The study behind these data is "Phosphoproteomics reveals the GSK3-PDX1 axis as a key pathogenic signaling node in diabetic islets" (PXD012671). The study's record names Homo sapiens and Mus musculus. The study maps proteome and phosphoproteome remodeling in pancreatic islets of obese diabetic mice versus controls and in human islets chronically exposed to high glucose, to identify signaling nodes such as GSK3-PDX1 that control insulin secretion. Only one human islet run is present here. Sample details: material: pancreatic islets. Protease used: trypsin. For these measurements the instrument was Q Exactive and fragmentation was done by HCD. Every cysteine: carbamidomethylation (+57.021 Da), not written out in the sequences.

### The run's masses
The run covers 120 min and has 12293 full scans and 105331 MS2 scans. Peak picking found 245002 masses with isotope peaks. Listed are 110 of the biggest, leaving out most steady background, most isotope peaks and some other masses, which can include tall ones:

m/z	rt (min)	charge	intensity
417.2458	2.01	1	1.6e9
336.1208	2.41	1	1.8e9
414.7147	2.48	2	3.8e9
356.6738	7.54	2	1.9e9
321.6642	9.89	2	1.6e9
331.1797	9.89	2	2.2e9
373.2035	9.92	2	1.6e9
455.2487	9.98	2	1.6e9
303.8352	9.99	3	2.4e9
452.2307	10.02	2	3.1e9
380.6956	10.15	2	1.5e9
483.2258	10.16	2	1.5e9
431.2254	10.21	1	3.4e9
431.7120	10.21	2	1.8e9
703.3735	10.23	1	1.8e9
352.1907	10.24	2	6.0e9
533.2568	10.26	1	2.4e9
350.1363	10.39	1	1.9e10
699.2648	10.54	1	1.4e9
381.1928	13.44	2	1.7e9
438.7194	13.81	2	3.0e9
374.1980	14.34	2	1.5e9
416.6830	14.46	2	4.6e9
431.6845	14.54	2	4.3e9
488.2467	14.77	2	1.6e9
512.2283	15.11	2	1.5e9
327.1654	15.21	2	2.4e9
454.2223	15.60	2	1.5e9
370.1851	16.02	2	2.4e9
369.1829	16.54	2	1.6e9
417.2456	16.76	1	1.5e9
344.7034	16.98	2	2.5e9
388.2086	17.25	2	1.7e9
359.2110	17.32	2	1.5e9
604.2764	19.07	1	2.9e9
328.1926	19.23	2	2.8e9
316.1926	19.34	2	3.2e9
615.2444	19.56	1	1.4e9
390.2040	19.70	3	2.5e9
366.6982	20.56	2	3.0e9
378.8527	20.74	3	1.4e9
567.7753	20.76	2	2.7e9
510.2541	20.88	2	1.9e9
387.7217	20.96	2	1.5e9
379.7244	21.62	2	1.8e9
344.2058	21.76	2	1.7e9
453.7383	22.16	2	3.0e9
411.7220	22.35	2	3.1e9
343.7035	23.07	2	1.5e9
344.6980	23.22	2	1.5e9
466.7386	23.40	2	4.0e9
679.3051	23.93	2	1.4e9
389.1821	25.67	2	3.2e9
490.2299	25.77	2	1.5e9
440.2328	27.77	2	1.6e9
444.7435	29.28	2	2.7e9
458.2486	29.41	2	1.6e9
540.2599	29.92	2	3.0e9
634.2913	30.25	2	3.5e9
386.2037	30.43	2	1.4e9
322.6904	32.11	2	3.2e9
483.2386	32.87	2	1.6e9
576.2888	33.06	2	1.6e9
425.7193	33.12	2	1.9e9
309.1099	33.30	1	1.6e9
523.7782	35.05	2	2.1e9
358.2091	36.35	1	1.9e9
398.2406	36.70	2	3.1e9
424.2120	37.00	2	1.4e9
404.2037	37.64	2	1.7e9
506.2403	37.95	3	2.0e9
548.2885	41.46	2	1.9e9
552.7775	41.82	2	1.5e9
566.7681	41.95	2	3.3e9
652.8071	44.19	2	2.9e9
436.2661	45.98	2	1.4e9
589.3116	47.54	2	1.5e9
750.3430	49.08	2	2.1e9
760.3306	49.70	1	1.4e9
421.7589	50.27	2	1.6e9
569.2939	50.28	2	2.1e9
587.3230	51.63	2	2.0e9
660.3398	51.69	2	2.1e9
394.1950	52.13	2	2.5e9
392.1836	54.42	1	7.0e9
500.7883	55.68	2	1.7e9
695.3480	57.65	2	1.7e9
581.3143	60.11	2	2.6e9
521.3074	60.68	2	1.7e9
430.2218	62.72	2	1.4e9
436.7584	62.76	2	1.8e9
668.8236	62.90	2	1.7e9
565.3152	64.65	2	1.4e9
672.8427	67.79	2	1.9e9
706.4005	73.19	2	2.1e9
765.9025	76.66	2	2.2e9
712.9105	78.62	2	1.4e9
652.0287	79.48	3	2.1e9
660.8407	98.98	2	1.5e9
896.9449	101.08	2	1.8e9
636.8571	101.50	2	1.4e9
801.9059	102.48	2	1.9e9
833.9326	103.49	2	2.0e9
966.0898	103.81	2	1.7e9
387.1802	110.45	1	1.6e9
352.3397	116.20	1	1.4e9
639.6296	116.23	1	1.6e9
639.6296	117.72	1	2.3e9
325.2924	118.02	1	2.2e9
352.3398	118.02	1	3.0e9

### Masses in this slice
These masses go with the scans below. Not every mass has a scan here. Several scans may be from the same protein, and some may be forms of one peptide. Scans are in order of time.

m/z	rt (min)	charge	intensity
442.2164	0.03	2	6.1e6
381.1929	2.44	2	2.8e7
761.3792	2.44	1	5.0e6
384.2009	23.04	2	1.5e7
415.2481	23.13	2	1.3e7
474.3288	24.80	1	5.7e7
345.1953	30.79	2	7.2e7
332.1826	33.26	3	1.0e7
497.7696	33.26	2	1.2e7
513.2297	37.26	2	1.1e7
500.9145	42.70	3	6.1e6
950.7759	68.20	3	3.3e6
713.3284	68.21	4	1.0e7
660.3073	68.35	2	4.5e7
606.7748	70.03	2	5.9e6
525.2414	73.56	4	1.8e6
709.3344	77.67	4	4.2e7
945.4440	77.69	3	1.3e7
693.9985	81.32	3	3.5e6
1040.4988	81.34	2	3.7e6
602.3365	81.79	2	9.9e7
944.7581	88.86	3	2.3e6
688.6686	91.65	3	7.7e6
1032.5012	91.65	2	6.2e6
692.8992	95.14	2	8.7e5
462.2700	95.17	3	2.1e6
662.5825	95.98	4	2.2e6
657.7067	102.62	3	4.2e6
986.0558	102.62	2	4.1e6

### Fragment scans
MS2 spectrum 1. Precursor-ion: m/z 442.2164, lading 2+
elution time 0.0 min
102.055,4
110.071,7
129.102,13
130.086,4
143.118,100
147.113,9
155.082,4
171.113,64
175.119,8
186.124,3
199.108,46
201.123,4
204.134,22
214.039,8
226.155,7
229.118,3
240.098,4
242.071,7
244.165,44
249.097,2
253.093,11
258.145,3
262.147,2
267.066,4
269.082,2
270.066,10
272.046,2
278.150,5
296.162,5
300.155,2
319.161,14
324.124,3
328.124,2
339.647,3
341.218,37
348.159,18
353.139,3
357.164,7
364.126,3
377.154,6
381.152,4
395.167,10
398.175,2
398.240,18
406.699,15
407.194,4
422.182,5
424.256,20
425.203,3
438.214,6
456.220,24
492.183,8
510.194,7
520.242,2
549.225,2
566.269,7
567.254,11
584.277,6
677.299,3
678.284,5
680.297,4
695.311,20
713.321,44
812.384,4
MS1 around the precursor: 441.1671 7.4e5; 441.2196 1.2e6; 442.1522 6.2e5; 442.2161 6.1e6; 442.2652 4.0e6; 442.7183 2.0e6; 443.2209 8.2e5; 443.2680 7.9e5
Candidate: AVEQHN(deam)GK
Estimated confidence: 99%
Alternative assignments: nothing close
From: Thioredoxin domain-containing protein 17 (TXNDC17, Q9BRA2)
Ion assignments: [(143.118, "a2"), (171.113, "b2"), (713.321, "y6"), (456.220, "y4"), (204.134, "y2"), (695.311, "y6-H2O"), (348.159, "y6-H2O++"), (406.699, "y7++"), (319.161, "y3"), (129.102, "y1-H2O"), (253.093, "int HN(deam)"), (567.254, "y5-NH3"), (395.167, "int EQH"), (147.113, "y1"), (110.071, "imm H"), (510.194, "int EQHN(deam)"), (357.164, "y6++"), (584.277, "y5"), (377.154, "int EQH-H2O"), (130.086, "y1-NH3"), (812.384, "y7"), (201.123, "int VE-CO"), (680.297, "b6"), (102.055, "imm E"), (381.152, "int QHN(deam)"), (229.118, "int VE"), (186.124, "y2-H2O"), (300.155, "b3")]

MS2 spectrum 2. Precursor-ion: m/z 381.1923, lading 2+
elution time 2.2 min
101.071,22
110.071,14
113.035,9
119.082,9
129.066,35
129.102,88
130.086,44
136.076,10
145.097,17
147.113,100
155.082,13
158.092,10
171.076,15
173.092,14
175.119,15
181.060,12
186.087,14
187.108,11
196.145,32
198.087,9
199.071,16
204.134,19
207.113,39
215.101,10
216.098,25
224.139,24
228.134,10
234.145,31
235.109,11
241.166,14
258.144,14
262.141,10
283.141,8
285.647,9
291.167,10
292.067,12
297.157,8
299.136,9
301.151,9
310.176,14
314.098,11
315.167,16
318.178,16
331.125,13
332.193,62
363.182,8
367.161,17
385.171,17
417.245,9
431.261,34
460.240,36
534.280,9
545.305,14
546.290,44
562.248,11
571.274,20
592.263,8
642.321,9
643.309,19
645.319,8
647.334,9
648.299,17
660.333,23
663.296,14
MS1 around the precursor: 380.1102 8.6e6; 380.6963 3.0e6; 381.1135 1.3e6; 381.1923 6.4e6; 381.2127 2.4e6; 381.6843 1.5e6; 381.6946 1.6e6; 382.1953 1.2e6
Candidate: TNDVGQK
Estimated confidence: 99%
Alternative assignments: nothing close
From: Pancreatic triacylglycerol lipase (PNLIP, P16233)
Ion assignments: [(147.113, "y1"), (129.102, "y1-H2O"), (332.193, "y3"), (546.290, "y5"), (130.086, "y1-NH3"), (431.261, "y4"), (216.098, "b2"), (660.333, "y6"), (101.071, "imm Q"), (643.309, "y6-NH3"), (315.167, "y3-NH3"), (199.071, "b2-NH3"), (258.144, "y2-NH3"), (331.125, "b3"), (314.098, "b3-NH3"), (198.087, "b2-H2O"), (642.321, "y6-H2O")]

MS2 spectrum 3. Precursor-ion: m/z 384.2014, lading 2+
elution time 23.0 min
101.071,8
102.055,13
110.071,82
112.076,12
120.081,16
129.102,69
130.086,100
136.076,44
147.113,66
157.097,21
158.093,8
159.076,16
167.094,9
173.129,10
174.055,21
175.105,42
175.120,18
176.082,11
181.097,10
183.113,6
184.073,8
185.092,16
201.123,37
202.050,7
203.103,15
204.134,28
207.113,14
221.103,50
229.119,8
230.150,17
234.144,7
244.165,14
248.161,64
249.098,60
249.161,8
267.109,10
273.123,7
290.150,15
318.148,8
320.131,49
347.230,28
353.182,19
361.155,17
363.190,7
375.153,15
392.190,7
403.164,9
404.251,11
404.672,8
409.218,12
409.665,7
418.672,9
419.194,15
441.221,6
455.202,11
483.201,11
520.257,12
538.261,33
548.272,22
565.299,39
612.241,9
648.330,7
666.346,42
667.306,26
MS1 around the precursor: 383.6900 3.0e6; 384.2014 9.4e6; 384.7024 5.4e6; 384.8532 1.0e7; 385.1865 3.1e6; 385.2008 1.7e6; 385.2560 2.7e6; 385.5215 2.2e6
Candidate: no peptide assigned

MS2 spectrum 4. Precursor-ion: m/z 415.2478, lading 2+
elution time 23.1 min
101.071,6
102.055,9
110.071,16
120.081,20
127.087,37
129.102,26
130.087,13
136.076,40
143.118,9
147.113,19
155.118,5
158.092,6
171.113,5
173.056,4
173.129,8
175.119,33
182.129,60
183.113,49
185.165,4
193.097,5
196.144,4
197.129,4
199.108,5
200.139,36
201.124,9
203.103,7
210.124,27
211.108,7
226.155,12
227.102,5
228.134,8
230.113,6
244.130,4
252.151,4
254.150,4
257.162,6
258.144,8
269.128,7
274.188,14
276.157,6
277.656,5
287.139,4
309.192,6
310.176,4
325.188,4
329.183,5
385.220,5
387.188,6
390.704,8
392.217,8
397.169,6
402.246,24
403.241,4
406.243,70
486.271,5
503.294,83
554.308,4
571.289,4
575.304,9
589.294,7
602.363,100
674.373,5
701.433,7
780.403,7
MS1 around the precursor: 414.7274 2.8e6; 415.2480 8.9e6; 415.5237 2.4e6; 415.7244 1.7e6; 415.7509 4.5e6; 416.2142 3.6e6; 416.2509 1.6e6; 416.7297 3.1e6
Candidate: QVVTQVR
Estimated confidence: 99%
Alternative assignments: nothing close
From: Cathepsin O (CTSO, P43234)
Ion assignments: [(602.363, "y5"), (503.294, "y4"), (406.243, "parent-H2O++"), (183.113, "int VT-H2O"), (200.139, "a2"), (175.119, "y1"), (210.124, "b2-H2O"), (402.246, "y3"), (274.188, "y2"), (201.124, "int VT"), (228.134, "b2"), (173.129, "int VT-CO"), (701.433, "y6"), (211.108, "b2-NH3"), (158.092, "y1-NH3"), (230.113, "int TQ"), (309.192, "b3-H2O"), (257.162, "y2-NH3"), (101.071, "a1"), (329.183, "int VTQ"), (385.220, "y3-NH3"), (486.271, "y4-NH3"), (252.151, "y4++"), (310.176, "b3-NH3")]

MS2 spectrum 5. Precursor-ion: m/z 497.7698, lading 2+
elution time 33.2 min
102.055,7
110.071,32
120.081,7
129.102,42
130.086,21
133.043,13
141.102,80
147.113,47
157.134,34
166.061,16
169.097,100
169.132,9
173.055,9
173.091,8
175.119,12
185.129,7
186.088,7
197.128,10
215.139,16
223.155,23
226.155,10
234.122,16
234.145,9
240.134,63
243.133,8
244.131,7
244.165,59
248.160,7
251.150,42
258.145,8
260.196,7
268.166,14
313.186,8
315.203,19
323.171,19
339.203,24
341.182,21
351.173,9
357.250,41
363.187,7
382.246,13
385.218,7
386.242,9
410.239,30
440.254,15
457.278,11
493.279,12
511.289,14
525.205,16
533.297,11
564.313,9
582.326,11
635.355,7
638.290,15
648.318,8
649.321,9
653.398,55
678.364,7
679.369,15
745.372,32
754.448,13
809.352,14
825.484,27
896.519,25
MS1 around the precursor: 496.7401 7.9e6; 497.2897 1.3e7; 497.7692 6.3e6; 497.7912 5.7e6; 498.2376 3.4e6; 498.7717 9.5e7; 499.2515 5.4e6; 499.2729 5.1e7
Candidate: DGGTGHIPLK
Estimated confidence: 99%
Alternative assignments: nothing close
From: SPRY domain-containing protein 7 (SPRYD7, Q5W111)
Ion assignments: [(147.113, "y1"), (129.102, "y1-H2O"), (357.250, "y3"), (110.071, "imm H"), (130.086, "y1-NH3"), (525.205, "b6"), (440.254, "y9++"), (638.290, "b7"), (173.055, "b2"), (260.196, "y2")]

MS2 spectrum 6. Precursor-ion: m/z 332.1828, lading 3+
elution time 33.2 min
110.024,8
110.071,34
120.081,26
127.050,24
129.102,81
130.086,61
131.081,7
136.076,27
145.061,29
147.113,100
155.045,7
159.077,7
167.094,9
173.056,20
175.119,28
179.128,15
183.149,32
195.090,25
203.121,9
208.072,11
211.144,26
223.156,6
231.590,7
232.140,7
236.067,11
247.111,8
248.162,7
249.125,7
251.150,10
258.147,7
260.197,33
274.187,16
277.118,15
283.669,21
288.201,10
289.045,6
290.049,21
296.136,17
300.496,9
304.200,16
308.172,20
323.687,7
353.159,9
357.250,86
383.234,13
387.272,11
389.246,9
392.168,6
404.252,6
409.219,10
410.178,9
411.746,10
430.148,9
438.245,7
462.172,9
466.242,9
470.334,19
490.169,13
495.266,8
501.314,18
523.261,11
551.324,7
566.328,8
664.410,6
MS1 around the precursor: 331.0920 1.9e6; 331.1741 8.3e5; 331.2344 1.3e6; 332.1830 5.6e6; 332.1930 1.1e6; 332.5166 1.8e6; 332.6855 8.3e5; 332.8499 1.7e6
Same neutral mass as scan 5, at another charge and at about the same time. Recurring here: scan 5's b2, y1, y2 and y3.
Candidate: DGGTGHIPLK
Estimated confidence: 99%
Alternative assignments: nothing close
From: SPRY domain-containing protein 7 (SPRYD7, Q5W111)
Ion assignments: [(147.113, "y1"), (357.250, "y3"), (129.102, "y1-H2O"), (130.086, "y1-NH3"), (110.071, "imm H"), (260.197, "y2"), (145.061, "a2"), (308.172, "int GHI"), (173.056, "b2"), (470.334, "y4"), (296.136, "int TGH"), (304.200, "y5++"), (179.128, "y3++"), (383.234, "y7++"), (409.219, "int TGHI"), (411.746, "y8++"), (353.159, "int GTGH"), (155.045, "b2-H2O"), (664.410, "y6")]

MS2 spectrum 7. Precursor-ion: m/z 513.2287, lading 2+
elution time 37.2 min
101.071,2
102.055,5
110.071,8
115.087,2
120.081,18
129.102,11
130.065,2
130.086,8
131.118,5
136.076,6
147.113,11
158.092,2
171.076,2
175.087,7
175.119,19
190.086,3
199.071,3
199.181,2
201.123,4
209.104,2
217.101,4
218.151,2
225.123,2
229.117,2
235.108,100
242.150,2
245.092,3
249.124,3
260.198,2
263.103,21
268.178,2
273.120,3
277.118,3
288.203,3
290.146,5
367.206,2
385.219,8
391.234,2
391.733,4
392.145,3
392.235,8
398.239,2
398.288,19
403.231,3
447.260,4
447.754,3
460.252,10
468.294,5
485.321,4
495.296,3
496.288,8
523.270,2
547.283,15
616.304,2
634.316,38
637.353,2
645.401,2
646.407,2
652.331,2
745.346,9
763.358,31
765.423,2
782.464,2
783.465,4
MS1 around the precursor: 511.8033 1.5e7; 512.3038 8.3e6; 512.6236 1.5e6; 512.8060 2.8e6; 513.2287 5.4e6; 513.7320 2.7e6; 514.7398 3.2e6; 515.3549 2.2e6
Candidate: DFESSGLDR
Estimated confidence: 99%
Alternative assignments: nothing close
From: Tubulin-specific chaperone C (TBCC, Q15814)
Ion assignments: [(235.108, "a2"), (634.316, "y6"), (763.358, "y7"), (263.103, "b2"), (175.119, "y1"), (120.081, "imm F"), (547.283, "y5"), (460.252, "y4"), (745.346, "y7-H2O"), (385.219, "y3-H2O"), (102.055, "imm E"), (290.146, "y2"), (201.123, "int LD-CO"), (392.145, "b3"), (273.120, "y2-NH3"), (249.124, "int FE-CO"), (403.231, "y3"), (277.118, "int FE"), (245.092, "b2-H2O"), (229.117, "int LD"), (616.304, "y6-H2O"), (158.092, "y1-NH3")]

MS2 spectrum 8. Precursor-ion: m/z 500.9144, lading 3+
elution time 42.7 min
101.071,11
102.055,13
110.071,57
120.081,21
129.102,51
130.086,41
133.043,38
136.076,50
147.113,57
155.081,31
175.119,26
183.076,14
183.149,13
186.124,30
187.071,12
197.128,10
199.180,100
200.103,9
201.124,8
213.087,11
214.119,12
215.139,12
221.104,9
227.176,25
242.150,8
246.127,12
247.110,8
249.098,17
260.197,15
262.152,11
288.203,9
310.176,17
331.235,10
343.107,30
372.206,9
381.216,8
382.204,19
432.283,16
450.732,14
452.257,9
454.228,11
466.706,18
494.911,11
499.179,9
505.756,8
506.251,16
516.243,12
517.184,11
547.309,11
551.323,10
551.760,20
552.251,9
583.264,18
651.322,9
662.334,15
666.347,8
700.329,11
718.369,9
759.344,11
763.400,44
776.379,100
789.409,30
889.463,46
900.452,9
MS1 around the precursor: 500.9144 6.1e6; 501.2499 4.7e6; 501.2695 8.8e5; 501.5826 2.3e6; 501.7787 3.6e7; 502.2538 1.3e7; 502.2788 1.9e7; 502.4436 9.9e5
Candidate: QACLQHPDVAAYK
Estimated confidence: 99%
Alternative assignments: nothing close
From: Catenin alpha-1 (CTNNA1, P35221)
Ion assignments: [(110.071, "imm H"), (147.113, "y1"), (129.102, "y1-H2O"), (136.076, "imm Y"), (763.400, "y7"), (130.086, "y1-NH3"), (133.043, "imm C(cam)"), (343.107, "b3-NH3"), (551.760, "b10-H2O++"), (382.204, "y7++"), (583.264, "b5-H2O"), (466.706, "b8-H2O++"), (310.176, "y2"), (506.251, "y9-NH3++"), (450.732, "y8++"), (183.076, "b2-NH3"), (516.243, "b9-H2O++"), (494.911, "parent-H2O+++"), (101.071, "a1"), (454.228, "int PDVAA"), (551.323, "y5"), (651.322, "y11++"), (200.103, "b2"), (900.452, "y8"), (452.257, "y4"), (552.251, "b10-NH3++"), (381.216, "y3"), (242.150, "int VAA"), (505.756, "y9-H2O++"), (666.347, "y6")]

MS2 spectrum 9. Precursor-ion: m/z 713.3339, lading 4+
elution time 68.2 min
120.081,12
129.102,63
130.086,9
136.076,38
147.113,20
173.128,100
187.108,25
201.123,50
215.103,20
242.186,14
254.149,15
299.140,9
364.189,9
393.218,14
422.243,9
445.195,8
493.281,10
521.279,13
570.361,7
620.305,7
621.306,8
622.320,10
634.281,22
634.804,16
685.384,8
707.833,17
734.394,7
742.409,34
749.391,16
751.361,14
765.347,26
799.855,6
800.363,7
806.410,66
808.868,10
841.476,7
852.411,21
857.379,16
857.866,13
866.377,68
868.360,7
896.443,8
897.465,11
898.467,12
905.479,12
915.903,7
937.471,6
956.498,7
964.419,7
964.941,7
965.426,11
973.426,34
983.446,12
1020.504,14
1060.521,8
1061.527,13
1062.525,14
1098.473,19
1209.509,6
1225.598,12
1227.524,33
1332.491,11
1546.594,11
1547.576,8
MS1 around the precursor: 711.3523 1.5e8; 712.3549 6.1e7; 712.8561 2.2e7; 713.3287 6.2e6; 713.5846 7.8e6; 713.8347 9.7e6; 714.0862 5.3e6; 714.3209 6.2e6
Candidate: GTLKPDSTHSNEFDSDVDVGDLQM(ox)VK
Estimated confidence: 90%
Alternative assignments: nothing close
From: Pancreatic triacylglycerol lipase (PNLIP, P16233)
Ion assignments: [(866.377, "b16++"), (806.410, "y7"), (129.102, "y1-H2O"), (742.409, "y7-CH4SO"), (973.426, "b18++"), (765.347, "b14++"), (147.113, "y1"), (707.833, "b13++"), (857.379, "b16-H2O++"), (749.391, "y6"), (254.149, "b3-H2O"), (393.218, "y3"), (1020.504, "y9"), (521.279, "y4"), (857.866, "b16-NH3++"), (905.479, "y8"), (120.081, "imm F"), (808.868, "b15++"), (130.086, "y1-NH3"), (685.384, "y6-CH4SO"), (570.361, "y5-CH4SO"), (800.363, "b15-H2O++ isotope"), (841.476, "y8-CH4SO"), (915.903, "b17++"), (964.419, "b18-H2O++"), (799.855, "b15-H2O++"), (937.471, "b9")]
Probably mixed in: SIEDMTEEAFQK, charge 2, m/z 714.32; its peaks: b2 201.123, y3 422.243, b4 445.195, y4 493.281, y5 622.320, y6 751.361, y7 852.411, y8 983.446, y9 1098.473, y10 1227.524

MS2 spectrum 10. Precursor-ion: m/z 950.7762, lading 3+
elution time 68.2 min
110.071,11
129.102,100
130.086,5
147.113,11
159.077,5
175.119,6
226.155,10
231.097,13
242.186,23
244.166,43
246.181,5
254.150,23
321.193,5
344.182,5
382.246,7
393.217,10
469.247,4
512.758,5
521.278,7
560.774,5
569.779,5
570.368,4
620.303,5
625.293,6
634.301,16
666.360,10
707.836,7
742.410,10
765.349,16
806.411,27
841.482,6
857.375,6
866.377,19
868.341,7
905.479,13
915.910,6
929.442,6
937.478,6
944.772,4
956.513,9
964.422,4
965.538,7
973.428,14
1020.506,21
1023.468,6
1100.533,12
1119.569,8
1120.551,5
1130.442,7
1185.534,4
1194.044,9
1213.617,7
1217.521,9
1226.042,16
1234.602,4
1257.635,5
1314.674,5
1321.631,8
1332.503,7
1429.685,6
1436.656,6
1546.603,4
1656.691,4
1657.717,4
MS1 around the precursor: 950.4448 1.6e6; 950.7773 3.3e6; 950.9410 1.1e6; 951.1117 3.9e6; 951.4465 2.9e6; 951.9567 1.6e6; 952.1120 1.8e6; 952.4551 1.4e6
Same neutral mass as scan 9, in a different charge state and at about the same time. The peaks in common include that scan's b17++, b18++, y1, y3, y4, y7, y8 and y9.
Candidate: GTLKPDSTHSNEFDSDVDVGDLQM(ox)VK
Estimated confidence: 99%
Alternative assignments: nothing close
From: Pancreatic triacylglycerol lipase (PNLIP, P16233)
Ion assignments: [(129.102, "y1-H2O"), (244.166, "a3"), (806.411, "y7"), (242.186, "int LK"), (254.150, "b3-H2O"), (1020.506, "y9"), (866.377, "b16++"), (765.349, "b14++"), (1226.042, "y22++"), (634.301, "b12++"), (973.428, "b18++"), (905.479, "y8"), (110.071, "imm H"), (147.113, "y1"), (742.410, "y7-CH4SO"), (226.155, "int KP"), (393.217, "y3"), (1217.521, "y22-NH3++"), (956.513, "y9-CH4SO"), (1194.044, "y22-CH4SO++"), (1321.631, "y12"), (1119.569, "y10"), (707.836, "b13++"), (521.278, "y4"), (382.246, "b4-H2O"), (915.910, "b17++"), (841.482, "y8-CH4SO"), (625.293, "b12-H2O++"), (937.478, "b9"), (929.442, "parent-CH4SO+++"), (857.375, "b16-H2O++"), (1436.656, "y13"), (246.181, "y2"), (512.758, "b10++"), (569.779, "b11++"), (560.774, "b11-H2O++"), (130.086, "y1-NH3"), (1257.635, "y12-CH4SO"), (159.077, "b2"), (1120.551, "b11-H2O"), (964.422, "b18-H2O++"), (944.772, "parent-H2O+++"), (469.247, "b9++"), (1234.602, "y11")]

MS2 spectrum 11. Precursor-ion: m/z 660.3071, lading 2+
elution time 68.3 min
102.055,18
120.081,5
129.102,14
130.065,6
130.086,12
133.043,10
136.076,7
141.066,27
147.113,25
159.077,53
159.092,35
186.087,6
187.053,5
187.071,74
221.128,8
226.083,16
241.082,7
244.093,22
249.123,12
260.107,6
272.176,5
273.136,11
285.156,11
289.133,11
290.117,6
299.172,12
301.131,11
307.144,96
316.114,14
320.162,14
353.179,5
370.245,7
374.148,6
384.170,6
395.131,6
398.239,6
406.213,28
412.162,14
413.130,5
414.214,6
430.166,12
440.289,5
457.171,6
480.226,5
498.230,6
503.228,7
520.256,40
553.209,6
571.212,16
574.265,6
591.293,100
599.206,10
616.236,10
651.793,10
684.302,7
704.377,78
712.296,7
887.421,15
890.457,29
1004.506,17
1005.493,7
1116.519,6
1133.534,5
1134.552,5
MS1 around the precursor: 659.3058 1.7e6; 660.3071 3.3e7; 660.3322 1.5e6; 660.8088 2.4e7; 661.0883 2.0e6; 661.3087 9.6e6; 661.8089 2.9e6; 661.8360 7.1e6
Candidate: GEENWLANVCK
Estimated confidence: 99%
Alternative assignments: nothing close
From: Pancreatic triacylglycerol lipase (PNLIP, P16233)
Ion assignments: [(591.293, "y5"), (307.144, "y2"), (704.377, "y6"), (187.071, "b2"), (159.077, "a2"), (520.256, "y4"), (159.092, "imm W"), (890.457, "y7"), (406.213, "y3"), (147.113, "y1"), (244.093, "int EN"), (102.055, "imm E"), (1004.506, "y8"), (226.083, "int EN-H2O"), (316.114, "b3"), (129.102, "y1-H2O"), (130.086, "y1-NH3"), (299.172, "int LAN"), (285.156, "int ANV"), (289.133, "y2-H2O"), (301.131, "int NW"), (273.136, "int NW-CO"), (616.236, "b5"), (599.206, "b5-NH3"), (651.793, "parent-NH3++"), (133.043, "imm C(cam)"), (503.228, "y4-NH3"), (712.296, "b6-NH3"), (414.214, "int NWL"), (574.265, "y5-NH3"), (260.107, "int VC"), (186.087, "int AN"), (398.239, "int LANV"), (1116.519, "y9-NH3"), (374.148, "int NVC"), (290.117, "y2-NH3"), (1133.534, "y9"), (413.130, "b4-NH3")]

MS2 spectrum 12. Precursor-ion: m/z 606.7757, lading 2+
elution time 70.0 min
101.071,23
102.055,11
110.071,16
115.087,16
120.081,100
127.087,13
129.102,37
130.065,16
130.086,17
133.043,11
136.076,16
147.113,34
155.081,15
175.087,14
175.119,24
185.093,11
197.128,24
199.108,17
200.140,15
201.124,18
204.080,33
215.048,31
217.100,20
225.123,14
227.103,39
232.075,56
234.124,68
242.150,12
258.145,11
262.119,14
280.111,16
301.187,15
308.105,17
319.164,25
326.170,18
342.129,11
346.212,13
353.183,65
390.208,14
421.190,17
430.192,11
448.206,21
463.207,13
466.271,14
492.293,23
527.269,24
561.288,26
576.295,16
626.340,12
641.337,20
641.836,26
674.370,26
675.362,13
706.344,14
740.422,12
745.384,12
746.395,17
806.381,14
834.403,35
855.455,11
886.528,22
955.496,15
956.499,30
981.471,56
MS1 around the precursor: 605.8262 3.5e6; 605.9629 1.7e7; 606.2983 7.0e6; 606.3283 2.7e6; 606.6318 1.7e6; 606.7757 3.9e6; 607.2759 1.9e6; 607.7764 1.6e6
Candidate: ACFCLLEGDK
Estimated confidence: 99%
Alternative assignments: nothing close
From: RNA polymerase-associated protein CTR9 homolog (CTR9, Q6PD62)
Ion assignments: [(120.081, "imm F"), (981.471, "y8"), (232.075, "b2"), (129.102, "y1-H2O"), (834.403, "y7"), (147.113, "y1"), (204.080, "a2"), (561.288, "y5"), (674.370, "y6"), (319.164, "y3"), (448.206, "y4"), (421.190, "int FCL"), (130.086, "y1-NH3"), (430.192, "y4-H2O"), (133.043, "imm C(cam)"), (102.055, "imm E")]
Probably mixed in: NFGTDPEVTDLVHNTR, charge 3, m/z 605.63; its peaks: y1 175.119, b2 262.119, y3 390.208, y4 527.269, y5 626.340, y8 955.496

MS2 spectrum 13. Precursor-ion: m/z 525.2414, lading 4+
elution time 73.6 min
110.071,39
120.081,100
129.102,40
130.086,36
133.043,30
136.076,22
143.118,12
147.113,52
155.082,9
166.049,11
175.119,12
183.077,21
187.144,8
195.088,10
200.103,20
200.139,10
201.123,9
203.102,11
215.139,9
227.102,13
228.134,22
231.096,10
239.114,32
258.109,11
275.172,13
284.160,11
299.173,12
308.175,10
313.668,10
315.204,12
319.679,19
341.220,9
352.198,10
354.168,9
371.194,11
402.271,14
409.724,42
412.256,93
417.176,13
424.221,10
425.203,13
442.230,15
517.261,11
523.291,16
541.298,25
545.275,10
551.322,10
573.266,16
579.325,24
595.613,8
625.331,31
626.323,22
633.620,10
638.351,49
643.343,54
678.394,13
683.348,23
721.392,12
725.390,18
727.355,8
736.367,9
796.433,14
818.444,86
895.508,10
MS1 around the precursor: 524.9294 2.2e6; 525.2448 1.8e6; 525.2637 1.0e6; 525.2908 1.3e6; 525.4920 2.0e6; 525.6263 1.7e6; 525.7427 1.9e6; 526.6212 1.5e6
Candidate: AQN(deam)GLCHYFSGSHSGFSIK
Estimated confidence: 80%
Alternative assignments: something else, 20%
From: Cathepsin O (CTSO, P43234), if the peptide is right
Ion assignments: [(120.081, "imm F"), (147.113, "y1"), (638.351, "y6"), (129.102, "y1-H2O"), (110.071, "imm H"), (130.086, "y1-NH3"), (133.043, "imm C(cam)"), (136.076, "imm Y"), (183.077, "b2-NH3"), (200.103, "b2"), (319.679, "y6++"), (551.322, "y5"), (633.620, "y17+++")]

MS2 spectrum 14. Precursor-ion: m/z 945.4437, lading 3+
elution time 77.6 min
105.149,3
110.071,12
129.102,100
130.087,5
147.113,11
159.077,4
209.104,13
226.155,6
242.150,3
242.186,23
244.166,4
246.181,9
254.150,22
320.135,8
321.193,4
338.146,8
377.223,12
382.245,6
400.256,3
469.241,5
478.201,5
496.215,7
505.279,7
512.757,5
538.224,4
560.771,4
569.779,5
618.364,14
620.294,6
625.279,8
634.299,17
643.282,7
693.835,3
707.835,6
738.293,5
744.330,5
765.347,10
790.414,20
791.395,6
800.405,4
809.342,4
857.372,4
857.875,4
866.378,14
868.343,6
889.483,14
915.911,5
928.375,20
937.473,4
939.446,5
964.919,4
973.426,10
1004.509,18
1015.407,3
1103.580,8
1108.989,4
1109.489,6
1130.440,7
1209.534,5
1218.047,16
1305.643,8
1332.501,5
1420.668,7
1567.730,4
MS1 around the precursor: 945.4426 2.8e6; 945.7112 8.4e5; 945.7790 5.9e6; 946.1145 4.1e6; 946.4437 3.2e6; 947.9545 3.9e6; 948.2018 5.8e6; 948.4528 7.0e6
Against scan 9, this peptide measures about 16.00 Da lighter. Shared peaks include that scan's b9, b13++, b14++, b16++, b17++, b18++ and y1. Moved by the same mass: that scan's y3 to 377.223, y4 to 505.279, y7 to 790.414, y8 to 889.483, y9 to 1004.509.
Candidate: GTLKPDSTHSNEFDSDVDVGDLQMVK
Estimated confidence: 99%
Alternative assignments: nothing close
From: Pancreatic triacylglycerol lipase (PNLIP, P16233)
Ion assignments: [(129.102, "y1-H2O"), (242.186, "int LK"), (254.150, "b3-H2O"), (790.414, "y7"), (1004.509, "y9"), (634.299, "b12++"), (1218.047, "y22++"), (866.378, "b16++"), (618.364, "y5"), (889.483, "y8"), (110.071, "imm H"), (377.223, "y3"), (147.113, "y1"), (973.426, "b18++"), (765.347, "b14++"), (246.181, "y2"), (1305.643, "y12"), (1103.580, "y10"), (1420.668, "y13"), (505.279, "y4"), (382.245, "b4-H2O"), (226.155, "int KP"), (1109.489, "b21++ isotope"), (707.835, "b13++"), (1209.534, "y22-NH3++"), (939.446, "parent-H2O+++"), (915.911, "b17++"), (569.779, "b11++"), (512.757, "b10++"), (469.241, "b9++"), (130.087, "y1-NH3"), (857.875, "b16-H2O++ isotope"), (159.077, "b2"), (560.771, "b11-H2O++"), (937.473, "b9"), (1108.989, "b21++"), (538.224, "int PDSTH"), (857.372, "b16-H2O++"), (1567.730, "y14"), (964.919, "b18-NH3++"), (244.166, "a3"), (242.150, "int LQ"), (400.256, "b4")]

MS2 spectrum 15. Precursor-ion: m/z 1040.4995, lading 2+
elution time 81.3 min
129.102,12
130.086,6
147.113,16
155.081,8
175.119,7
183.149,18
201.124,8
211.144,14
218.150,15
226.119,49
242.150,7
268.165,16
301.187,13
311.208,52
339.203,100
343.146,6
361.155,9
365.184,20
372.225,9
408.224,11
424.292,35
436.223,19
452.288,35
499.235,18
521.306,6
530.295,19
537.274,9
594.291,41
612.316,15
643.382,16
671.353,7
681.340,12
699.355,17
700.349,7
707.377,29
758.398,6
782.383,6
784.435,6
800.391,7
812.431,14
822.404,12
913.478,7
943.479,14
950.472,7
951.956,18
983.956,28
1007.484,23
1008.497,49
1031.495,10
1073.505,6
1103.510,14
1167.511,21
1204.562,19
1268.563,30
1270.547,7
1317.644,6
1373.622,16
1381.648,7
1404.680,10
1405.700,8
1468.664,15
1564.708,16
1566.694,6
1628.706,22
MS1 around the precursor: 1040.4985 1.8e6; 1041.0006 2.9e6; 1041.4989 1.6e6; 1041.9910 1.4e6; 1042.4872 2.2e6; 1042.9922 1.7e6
Candidate: LPGAICSLTCGGADIGTAM(ox)AK
Estimated confidence: 99%
Alternative assignments: nothing close
From: Alpha-aminoadipic semialdehyde dehydrogenase (ALDH7A1, P49419)
Ion assignments: [(339.203, "b4"), (311.208, "a4"), (1008.497, "parent-CH4SO++"), (226.119, "int PGA"), (594.291, "y6"), (452.288, "b5"), (424.292, "a5"), (1268.563, "y13"), (707.377, "y7"), (983.956, "y20++"), (1007.484, "y11"), (1628.706, "y16"), (1167.511, "y12"), (365.184, "y3"), (1204.562, "y13-CH4SO"), (436.223, "y4"), (530.295, "y6-CH4SO"), (951.956, "y20-CH4SO++"), (183.149, "a2"), (499.235, "int PGAIC"), (699.355, "b7"), (147.113, "y1"), (643.382, "y7-CH4SO"), (1373.622, "b14"), (1564.708, "y16-CH4SO"), (268.165, "b3"), (218.150, "y2"), (612.316, "b6"), (211.144, "b2"), (943.479, "y11-CH4SO"), (1103.510, "y12-CH4SO"), (812.431, "b8"), (301.187, "y3-CH4SO"), (129.102, "y1-H2O"), (822.404, "y8"), (681.340, "b7-H2O"), (1404.680, "y15-CH4SO"), (1031.495, "parent-H2O++"), (372.225, "y4-CH4SO"), (537.274, "y5"), (361.155, "int ICS"), (155.081, "int PG"), (201.124, "y2-NH3"), (1381.648, "y14"), (242.150, "int GAI"), (913.478, "b9"), (671.353, "a7"), (1073.505, "b10"), (1317.644, "y14-CH4SO"), (130.086, "y1-NH3"), (343.146, "int ICS-H2O"), (784.435, "a8")]

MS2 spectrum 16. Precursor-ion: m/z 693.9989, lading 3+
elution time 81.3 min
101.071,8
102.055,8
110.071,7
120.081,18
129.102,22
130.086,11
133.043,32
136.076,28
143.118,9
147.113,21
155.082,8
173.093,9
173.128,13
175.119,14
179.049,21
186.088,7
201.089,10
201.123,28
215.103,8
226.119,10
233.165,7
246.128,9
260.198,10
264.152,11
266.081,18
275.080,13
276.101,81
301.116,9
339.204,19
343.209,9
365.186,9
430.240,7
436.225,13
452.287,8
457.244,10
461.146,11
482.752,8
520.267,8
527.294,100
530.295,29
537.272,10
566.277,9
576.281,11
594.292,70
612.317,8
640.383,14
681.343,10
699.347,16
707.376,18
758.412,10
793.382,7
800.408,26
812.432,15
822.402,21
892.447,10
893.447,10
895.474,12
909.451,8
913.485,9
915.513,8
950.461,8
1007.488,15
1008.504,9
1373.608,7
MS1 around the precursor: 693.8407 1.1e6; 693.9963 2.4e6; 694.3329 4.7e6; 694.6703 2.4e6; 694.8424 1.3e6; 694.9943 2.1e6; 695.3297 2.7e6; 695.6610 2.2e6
Same neutral mass as scan 15, at another charge and at about the same time. Shared peaks include that scan's y1, y3, y4, y5, y6, y7, y8 and y11.
Candidate: LPGAICSLTCGGADIGTAM(ox)AK
Estimated confidence: 99%
Alternative assignments: nothing close
From: Alpha-aminoadipic semialdehyde dehydrogenase (ALDH7A1, P49419)
Ion assignments: [(594.292, "y6"), (133.043, "imm C(cam)"), (530.295, "y6-CH4SO"), (201.123, "y2-NH3"), (129.102, "y1-H2O"), (147.113, "y1"), (822.402, "y8"), (339.204, "b4"), (707.376, "y7"), (699.347, "b7"), (812.432, "b8"), (1007.488, "y11"), (436.225, "y4"), (275.080, "int CGG"), (895.474, "b9-H2O"), (576.281, "y6-H2O"), (130.086, "y1-NH3"), (681.343, "b7-H2O"), (893.447, "y9"), (226.119, "int PGA"), (537.272, "y5"), (301.116, "int GGAD"), (913.485, "b9"), (365.186, "y3"), (950.461, "y10"), (612.317, "b6"), (452.287, "b5"), (186.088, "int GGA"), (1373.608, "b14")]

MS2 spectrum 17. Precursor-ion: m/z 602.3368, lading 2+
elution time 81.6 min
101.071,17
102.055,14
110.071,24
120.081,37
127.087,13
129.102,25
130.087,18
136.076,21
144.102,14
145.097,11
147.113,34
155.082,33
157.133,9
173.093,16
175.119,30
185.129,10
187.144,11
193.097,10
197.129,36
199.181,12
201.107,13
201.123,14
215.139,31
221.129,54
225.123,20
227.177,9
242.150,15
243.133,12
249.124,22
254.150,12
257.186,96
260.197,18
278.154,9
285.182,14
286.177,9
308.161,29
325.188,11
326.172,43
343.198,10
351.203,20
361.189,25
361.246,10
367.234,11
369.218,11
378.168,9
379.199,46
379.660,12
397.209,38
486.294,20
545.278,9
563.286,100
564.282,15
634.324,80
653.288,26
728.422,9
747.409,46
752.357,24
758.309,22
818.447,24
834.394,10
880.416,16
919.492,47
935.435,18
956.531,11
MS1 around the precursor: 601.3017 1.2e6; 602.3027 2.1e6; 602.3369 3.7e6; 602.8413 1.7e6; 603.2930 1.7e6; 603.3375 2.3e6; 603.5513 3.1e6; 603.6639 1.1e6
Candidate: EIITLAPSTMK
Estimated confidence: 98%
Alternative assignments: nothing close
From: Beta-actin-like protein 2 (ACTBL2, Q562R1)
Ion assignments: [(563.286, "y5"), (634.324, "y6"), (747.409, "y7"), (379.199, "y3"), (147.113, "y1"), (215.139, "a2"), (129.102, "y1-H2O"), (361.189, "y3-H2O"), (225.123, "b2-H2O"), (130.087, "y1-NH3"), (102.055, "a1"), (243.133, "b2"), (286.177, "int TLA"), (545.278, "y5-H2O"), (278.154, "y2")]

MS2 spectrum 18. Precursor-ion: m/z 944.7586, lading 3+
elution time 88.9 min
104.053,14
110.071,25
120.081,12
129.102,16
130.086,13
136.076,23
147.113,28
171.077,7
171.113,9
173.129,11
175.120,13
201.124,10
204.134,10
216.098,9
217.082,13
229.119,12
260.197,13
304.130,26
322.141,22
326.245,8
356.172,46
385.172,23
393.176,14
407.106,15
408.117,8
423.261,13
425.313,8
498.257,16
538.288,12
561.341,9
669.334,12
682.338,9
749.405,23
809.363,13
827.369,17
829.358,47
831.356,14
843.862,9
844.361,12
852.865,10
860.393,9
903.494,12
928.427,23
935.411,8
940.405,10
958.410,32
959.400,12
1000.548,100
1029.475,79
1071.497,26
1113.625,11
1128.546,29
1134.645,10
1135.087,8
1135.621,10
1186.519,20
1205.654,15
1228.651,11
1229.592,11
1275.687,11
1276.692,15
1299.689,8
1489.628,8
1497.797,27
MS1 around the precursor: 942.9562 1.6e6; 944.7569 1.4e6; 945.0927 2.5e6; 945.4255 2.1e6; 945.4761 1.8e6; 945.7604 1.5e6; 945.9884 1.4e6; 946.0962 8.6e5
Candidate: FAHPADSTMIDTSDNTVTVCMDYIK
Estimated confidence: 99%
Alternative assignments: nothing close
From: Muscleblind-like protein 2 (MBNL2, Q5VZF2)
Ion assignments: [(1029.475, "y8"), (829.358, "y6"), (356.172, "b3"), (958.410, "b9"), (1128.546, "y9"), (147.113, "y1"), (1071.497, "b10"), (110.071, "imm H"), (928.427, "y7"), (136.076, "imm Y"), (1186.519, "b11"), (827.369, "b8"), (129.102, "y1-H2O"), (407.106, "int CMD"), (104.053, "imm M"), (423.261, "y3"), (260.197, "y2"), (809.363, "b8-H2O"), (217.082, "int DT"), (130.086, "y1-NH3"), (844.361, "b16-H2O++ isotope"), (669.334, "y5"), (538.288, "y4"), (229.119, "int ID"), (120.081, "imm F"), (173.129, "int TV-CO"), (1229.592, "y10"), (201.124, "int TV"), (852.865, "b16++"), (940.405, "b9-H2O"), (216.098, "int NT"), (843.862, "b16-H2O++"), (1489.628, "b14")]

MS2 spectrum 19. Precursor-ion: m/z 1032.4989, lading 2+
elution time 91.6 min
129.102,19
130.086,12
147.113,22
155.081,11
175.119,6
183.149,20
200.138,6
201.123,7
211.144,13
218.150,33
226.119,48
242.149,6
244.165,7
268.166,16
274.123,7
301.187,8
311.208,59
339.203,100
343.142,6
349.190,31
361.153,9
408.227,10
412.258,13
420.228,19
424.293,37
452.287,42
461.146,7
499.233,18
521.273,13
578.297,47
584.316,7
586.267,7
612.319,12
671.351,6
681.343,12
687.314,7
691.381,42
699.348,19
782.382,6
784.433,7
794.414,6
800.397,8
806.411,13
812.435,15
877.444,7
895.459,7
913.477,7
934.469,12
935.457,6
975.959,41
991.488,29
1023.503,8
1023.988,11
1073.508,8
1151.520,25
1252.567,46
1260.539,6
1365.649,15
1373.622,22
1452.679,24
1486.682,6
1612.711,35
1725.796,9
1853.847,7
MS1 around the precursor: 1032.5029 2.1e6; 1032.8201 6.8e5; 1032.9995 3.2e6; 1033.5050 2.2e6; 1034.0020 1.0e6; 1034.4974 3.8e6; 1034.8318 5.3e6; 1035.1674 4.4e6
Relative to scan 16, this peptide measures about 15.99 Da lighter. The peaks in common include scan 16's b4, b5, b6, b7, b8, b9, b14 and y1. Moved by the same mass: that scan's y3 to 349.190, y4 to 420.228, y5 to 521.273, y6 to 578.297, y7 to 691.381.
Candidate: LPGAICSLTCGGADIGTAMAK
Estimated confidence: 99%
Alternative assignments: nothing close
From: Alpha-aminoadipic semialdehyde dehydrogenase (ALDH7A1, P49419)
Ion assignments: [(339.203, "b4"), (311.208, "a4"), (226.119, "int PGA"), (578.297, "y6"), (1252.567, "y13"), (452.287, "b5"), (691.381, "y7"), (975.959, "y20++"), (424.293, "a5"), (1612.711, "y16"), (218.150, "y2"), (349.190, "y3"), (991.488, "y11"), (1151.520, "y12"), (1452.679, "y15"), (1373.622, "b14"), (147.113, "y1"), (183.149, "a2"), (420.228, "y4"), (129.102, "y1-H2O"), (699.348, "b7"), (499.233, "int PGAIC"), (268.166, "b3"), (1365.649, "y14"), (812.435, "b8"), (211.144, "b2"), (521.273, "y5"), (806.411, "y8"), (934.469, "y10"), (612.319, "b6"), (130.086, "y1-NH3"), (681.343, "b7-H2O"), (155.081, "int PG"), (1023.988, "parent-NH3++"), (1725.796, "y17"), (361.153, "int ICS"), (1023.503, "parent-H2O++"), (1073.508, "b10"), (586.267, "int PGAICS"), (274.123, "int IC"), (877.444, "y9"), (201.123, "y2-NH3"), (1853.847, "y19"), (913.477, "b9"), (242.149, "int GAI"), (343.142, "int ICS-H2O"), (671.351, "a7"), (200.138, "y2-H2O")]

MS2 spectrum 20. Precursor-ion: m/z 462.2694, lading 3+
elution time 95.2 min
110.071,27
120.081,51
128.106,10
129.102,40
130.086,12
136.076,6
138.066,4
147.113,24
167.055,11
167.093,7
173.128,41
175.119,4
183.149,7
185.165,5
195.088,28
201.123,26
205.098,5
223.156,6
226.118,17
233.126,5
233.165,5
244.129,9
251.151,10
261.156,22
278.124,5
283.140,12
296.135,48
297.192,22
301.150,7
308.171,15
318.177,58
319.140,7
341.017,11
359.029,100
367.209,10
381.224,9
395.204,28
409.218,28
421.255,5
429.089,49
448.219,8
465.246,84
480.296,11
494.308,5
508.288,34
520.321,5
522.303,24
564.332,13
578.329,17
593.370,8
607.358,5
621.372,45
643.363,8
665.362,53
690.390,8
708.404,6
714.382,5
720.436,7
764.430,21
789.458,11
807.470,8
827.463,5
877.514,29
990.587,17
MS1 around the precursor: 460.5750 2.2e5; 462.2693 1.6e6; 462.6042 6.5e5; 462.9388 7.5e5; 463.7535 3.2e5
Candidate: VTGHILVSLFGNK
Estimated confidence: 99%
Alternative assignments: nothing close
From: Pancreatic triacylglycerol lipase (PNLIP, P16233)
Ion assignments: [(465.246, "y4"), (318.177, "y3"), (665.362, "y6"), (120.081, "imm F"), (296.135, "int TGH"), (621.372, "b6"), (173.128, "a2"), (129.102, "y1-H2O"), (508.288, "b5"), (877.514, "y8"), (395.204, "b4"), (409.218, "int TGHI"), (195.088, "int GH"), (110.071, "imm H"), (201.123, "b2"), (147.113, "y1"), (261.156, "y2"), (764.430, "y7"), (578.329, "y5"), (308.171, "int GHI"), (564.332, "y10++"), (130.086, "y1-NH3"), (480.296, "a5"), (789.458, "b8-H2O"), (251.151, "int HI"), (367.209, "a4"), (244.129, "y2-NH3"), (643.363, "y12++"), (807.470, "b8"), (448.219, "y4-NH3"), (720.436, "b7"), (301.150, "y3-NH3"), (167.093, "int GH-CO"), (319.140, "int FGN"), (223.156, "int HI-CO"), (421.255, "int GHIL"), (205.098, "int FG"), (278.124, "int TGH-H2O"), (233.126, "y4++")]

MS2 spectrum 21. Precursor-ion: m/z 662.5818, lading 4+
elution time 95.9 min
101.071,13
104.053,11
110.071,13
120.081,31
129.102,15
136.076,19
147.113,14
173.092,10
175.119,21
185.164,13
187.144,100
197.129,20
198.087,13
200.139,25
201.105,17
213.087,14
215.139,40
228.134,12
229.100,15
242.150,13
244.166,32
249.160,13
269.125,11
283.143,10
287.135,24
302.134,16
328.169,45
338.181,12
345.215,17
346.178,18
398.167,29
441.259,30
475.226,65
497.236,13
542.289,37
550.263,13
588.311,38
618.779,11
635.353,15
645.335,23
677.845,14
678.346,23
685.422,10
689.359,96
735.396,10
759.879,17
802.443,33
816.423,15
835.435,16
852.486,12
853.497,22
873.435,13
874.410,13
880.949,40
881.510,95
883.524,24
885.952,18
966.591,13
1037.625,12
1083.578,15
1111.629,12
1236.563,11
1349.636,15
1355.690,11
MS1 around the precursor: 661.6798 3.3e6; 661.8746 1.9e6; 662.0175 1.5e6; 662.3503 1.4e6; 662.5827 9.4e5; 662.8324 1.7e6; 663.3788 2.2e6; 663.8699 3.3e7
Candidate: AAASSSPERSYELPDGQVITIGNER
Estimated confidence: 90%
Alternative assignments: nothing close
From: Beta-actin-like protein 2 (ACTBL2, Q562R1)
Ion assignments: [(689.359, "y6"), (475.226, "y4"), (588.311, "y5"), (802.443, "y7"), (398.167, "int PDGQ"), (287.135, "y2-NH3"), (175.119, "y1"), (136.076, "imm Y"), (1349.636, "b13"), (101.071, "imm Q"), (497.236, "int PDGQV"), (618.779, "b12++"), (283.143, "b4-H2O")]

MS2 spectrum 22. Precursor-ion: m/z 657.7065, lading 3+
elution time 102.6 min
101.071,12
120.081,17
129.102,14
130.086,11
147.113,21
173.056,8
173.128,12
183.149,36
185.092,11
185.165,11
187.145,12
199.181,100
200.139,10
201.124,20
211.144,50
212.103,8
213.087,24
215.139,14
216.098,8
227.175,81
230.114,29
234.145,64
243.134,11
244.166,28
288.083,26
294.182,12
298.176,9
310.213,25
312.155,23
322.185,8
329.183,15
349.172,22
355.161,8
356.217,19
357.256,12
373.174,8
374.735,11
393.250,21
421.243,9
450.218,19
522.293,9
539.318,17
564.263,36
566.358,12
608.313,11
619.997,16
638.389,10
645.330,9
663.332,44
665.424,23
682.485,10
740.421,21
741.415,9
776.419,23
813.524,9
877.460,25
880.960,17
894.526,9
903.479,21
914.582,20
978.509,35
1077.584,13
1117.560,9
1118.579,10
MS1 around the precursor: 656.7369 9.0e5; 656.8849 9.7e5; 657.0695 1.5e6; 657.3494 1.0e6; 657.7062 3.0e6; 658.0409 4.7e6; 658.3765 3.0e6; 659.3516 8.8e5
Candidate: LLEPLVTQVTTLVNTN(deam)SK
Estimated confidence: 99%
Alternative assignments: nothing close
From: Catenin alpha-1 (CTNNA1, P35221)
Ion assignments: [(199.181, "a2"), (227.175, "b2"), (234.145, "y2"), (211.144, "int PL"), (663.332, "y6"), (183.149, "int PL-CO"), (564.263, "y5"), (978.509, "y9"), (230.114, "int TQ"), (877.460, "y8"), (310.213, "int PLV"), (776.419, "y7"), (665.424, "b6"), (349.172, "y3"), (147.113, "y1"), (201.124, "int VT"), (450.218, "y4"), (356.217, "b3"), (539.318, "int PLVTQ"), (329.183, "int VTQ"), (129.102, "y1-H2O"), (215.139, "int TL"), (1077.584, "y10"), (101.071, "imm Q"), (187.145, "int TL-CO"), (566.358, "b5"), (173.128, "int VT-CO"), (243.134, "int LE"), (130.086, "y1-NH3"), (638.389, "int PLVTQV"), (894.526, "b8"), (645.330, "y6-H2O"), (212.103, "int TQ-H2O"), (216.098, "int NT")]

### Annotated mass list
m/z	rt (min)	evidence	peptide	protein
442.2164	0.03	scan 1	AVEQHN(deam)GK	TXNDC17
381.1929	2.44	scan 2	TNDVGQK	PNLIP
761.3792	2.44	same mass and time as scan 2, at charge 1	TNDVGQK	PNLIP
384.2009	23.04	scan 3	unknown	-
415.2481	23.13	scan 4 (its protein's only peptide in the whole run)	QVVTQVR	CTSO (rests on one peptide)
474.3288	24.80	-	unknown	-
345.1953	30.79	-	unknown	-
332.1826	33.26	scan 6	DGGTGHIPLK	SPRYD7
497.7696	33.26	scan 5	DGGTGHIPLK	SPRYD7
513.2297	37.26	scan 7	DFESSGLDR	TBCC
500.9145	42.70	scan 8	QACLQHPDVAAYK	CTNNA1
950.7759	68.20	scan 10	GTLKPDSTHSNEFDSDVDVGDLQM(ox)VK	PNLIP
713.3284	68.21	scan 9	GTLKPDSTHSNEFDSDVDVGDLQM(ox)VK	PNLIP
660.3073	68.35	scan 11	GEENWLANVCK	PNLIP
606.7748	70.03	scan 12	ACFCLLEGDK	CTR9
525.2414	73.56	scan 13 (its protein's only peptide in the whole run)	AQN(deam)GLCHYFSGSHSGFSIK (uncertain)	CTSO, if the peptide is right (rests on one peptide)
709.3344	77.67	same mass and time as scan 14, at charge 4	GTLKPDSTHSNEFDSDVDVGDLQMVK	PNLIP
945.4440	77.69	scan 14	GTLKPDSTHSNEFDSDVDVGDLQMVK	PNLIP
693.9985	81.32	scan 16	LPGAICSLTCGGADIGTAM(ox)AK	ALDH7A1
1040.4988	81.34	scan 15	LPGAICSLTCGGADIGTAM(ox)AK	ALDH7A1
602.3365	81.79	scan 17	EIITLAPSTMK	ACTBL2
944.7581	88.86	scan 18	FAHPADSTMIDTSDNTVTVCMDYIK	MBNL2
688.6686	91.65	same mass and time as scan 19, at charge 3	LPGAICSLTCGGADIGTAMAK	ALDH7A1
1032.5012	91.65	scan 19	LPGAICSLTCGGADIGTAMAK	ALDH7A1
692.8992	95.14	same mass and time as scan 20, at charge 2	VTGHILVSLFGNK	PNLIP
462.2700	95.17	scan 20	VTGHILVSLFGNK	PNLIP
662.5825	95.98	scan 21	AAASSSPERSYELPDGQVITIGNER	ACTBL2
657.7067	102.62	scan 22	LLEPLVTQVTTLVNTN(deam)SK	CTNNA1
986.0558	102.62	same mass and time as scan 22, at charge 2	LLEPLVTQVTTLVNTN(deam)SK	CTNNA1

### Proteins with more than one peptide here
- Scans 2, 9, 10, 11, 14 and 20: 4 peptides of Pancreatic triacylglycerol lipase (PNLIP, P16233). These scans cover residues 98-108, 335-341, 368-380 and 391-416 of its 465 residues.
- Scans 8 and 22: 2 peptides of Catenin alpha-1 (CTNNA1, P35221). These scans cover residues 28-45 and 226-238 of its 906 residues.
- Scans 17 and 21: 2 peptides of Beta-actin-like protein 2 (ACTBL2, Q562R1). These scans cover residues 231-255 and 317-327 of its 376 residues.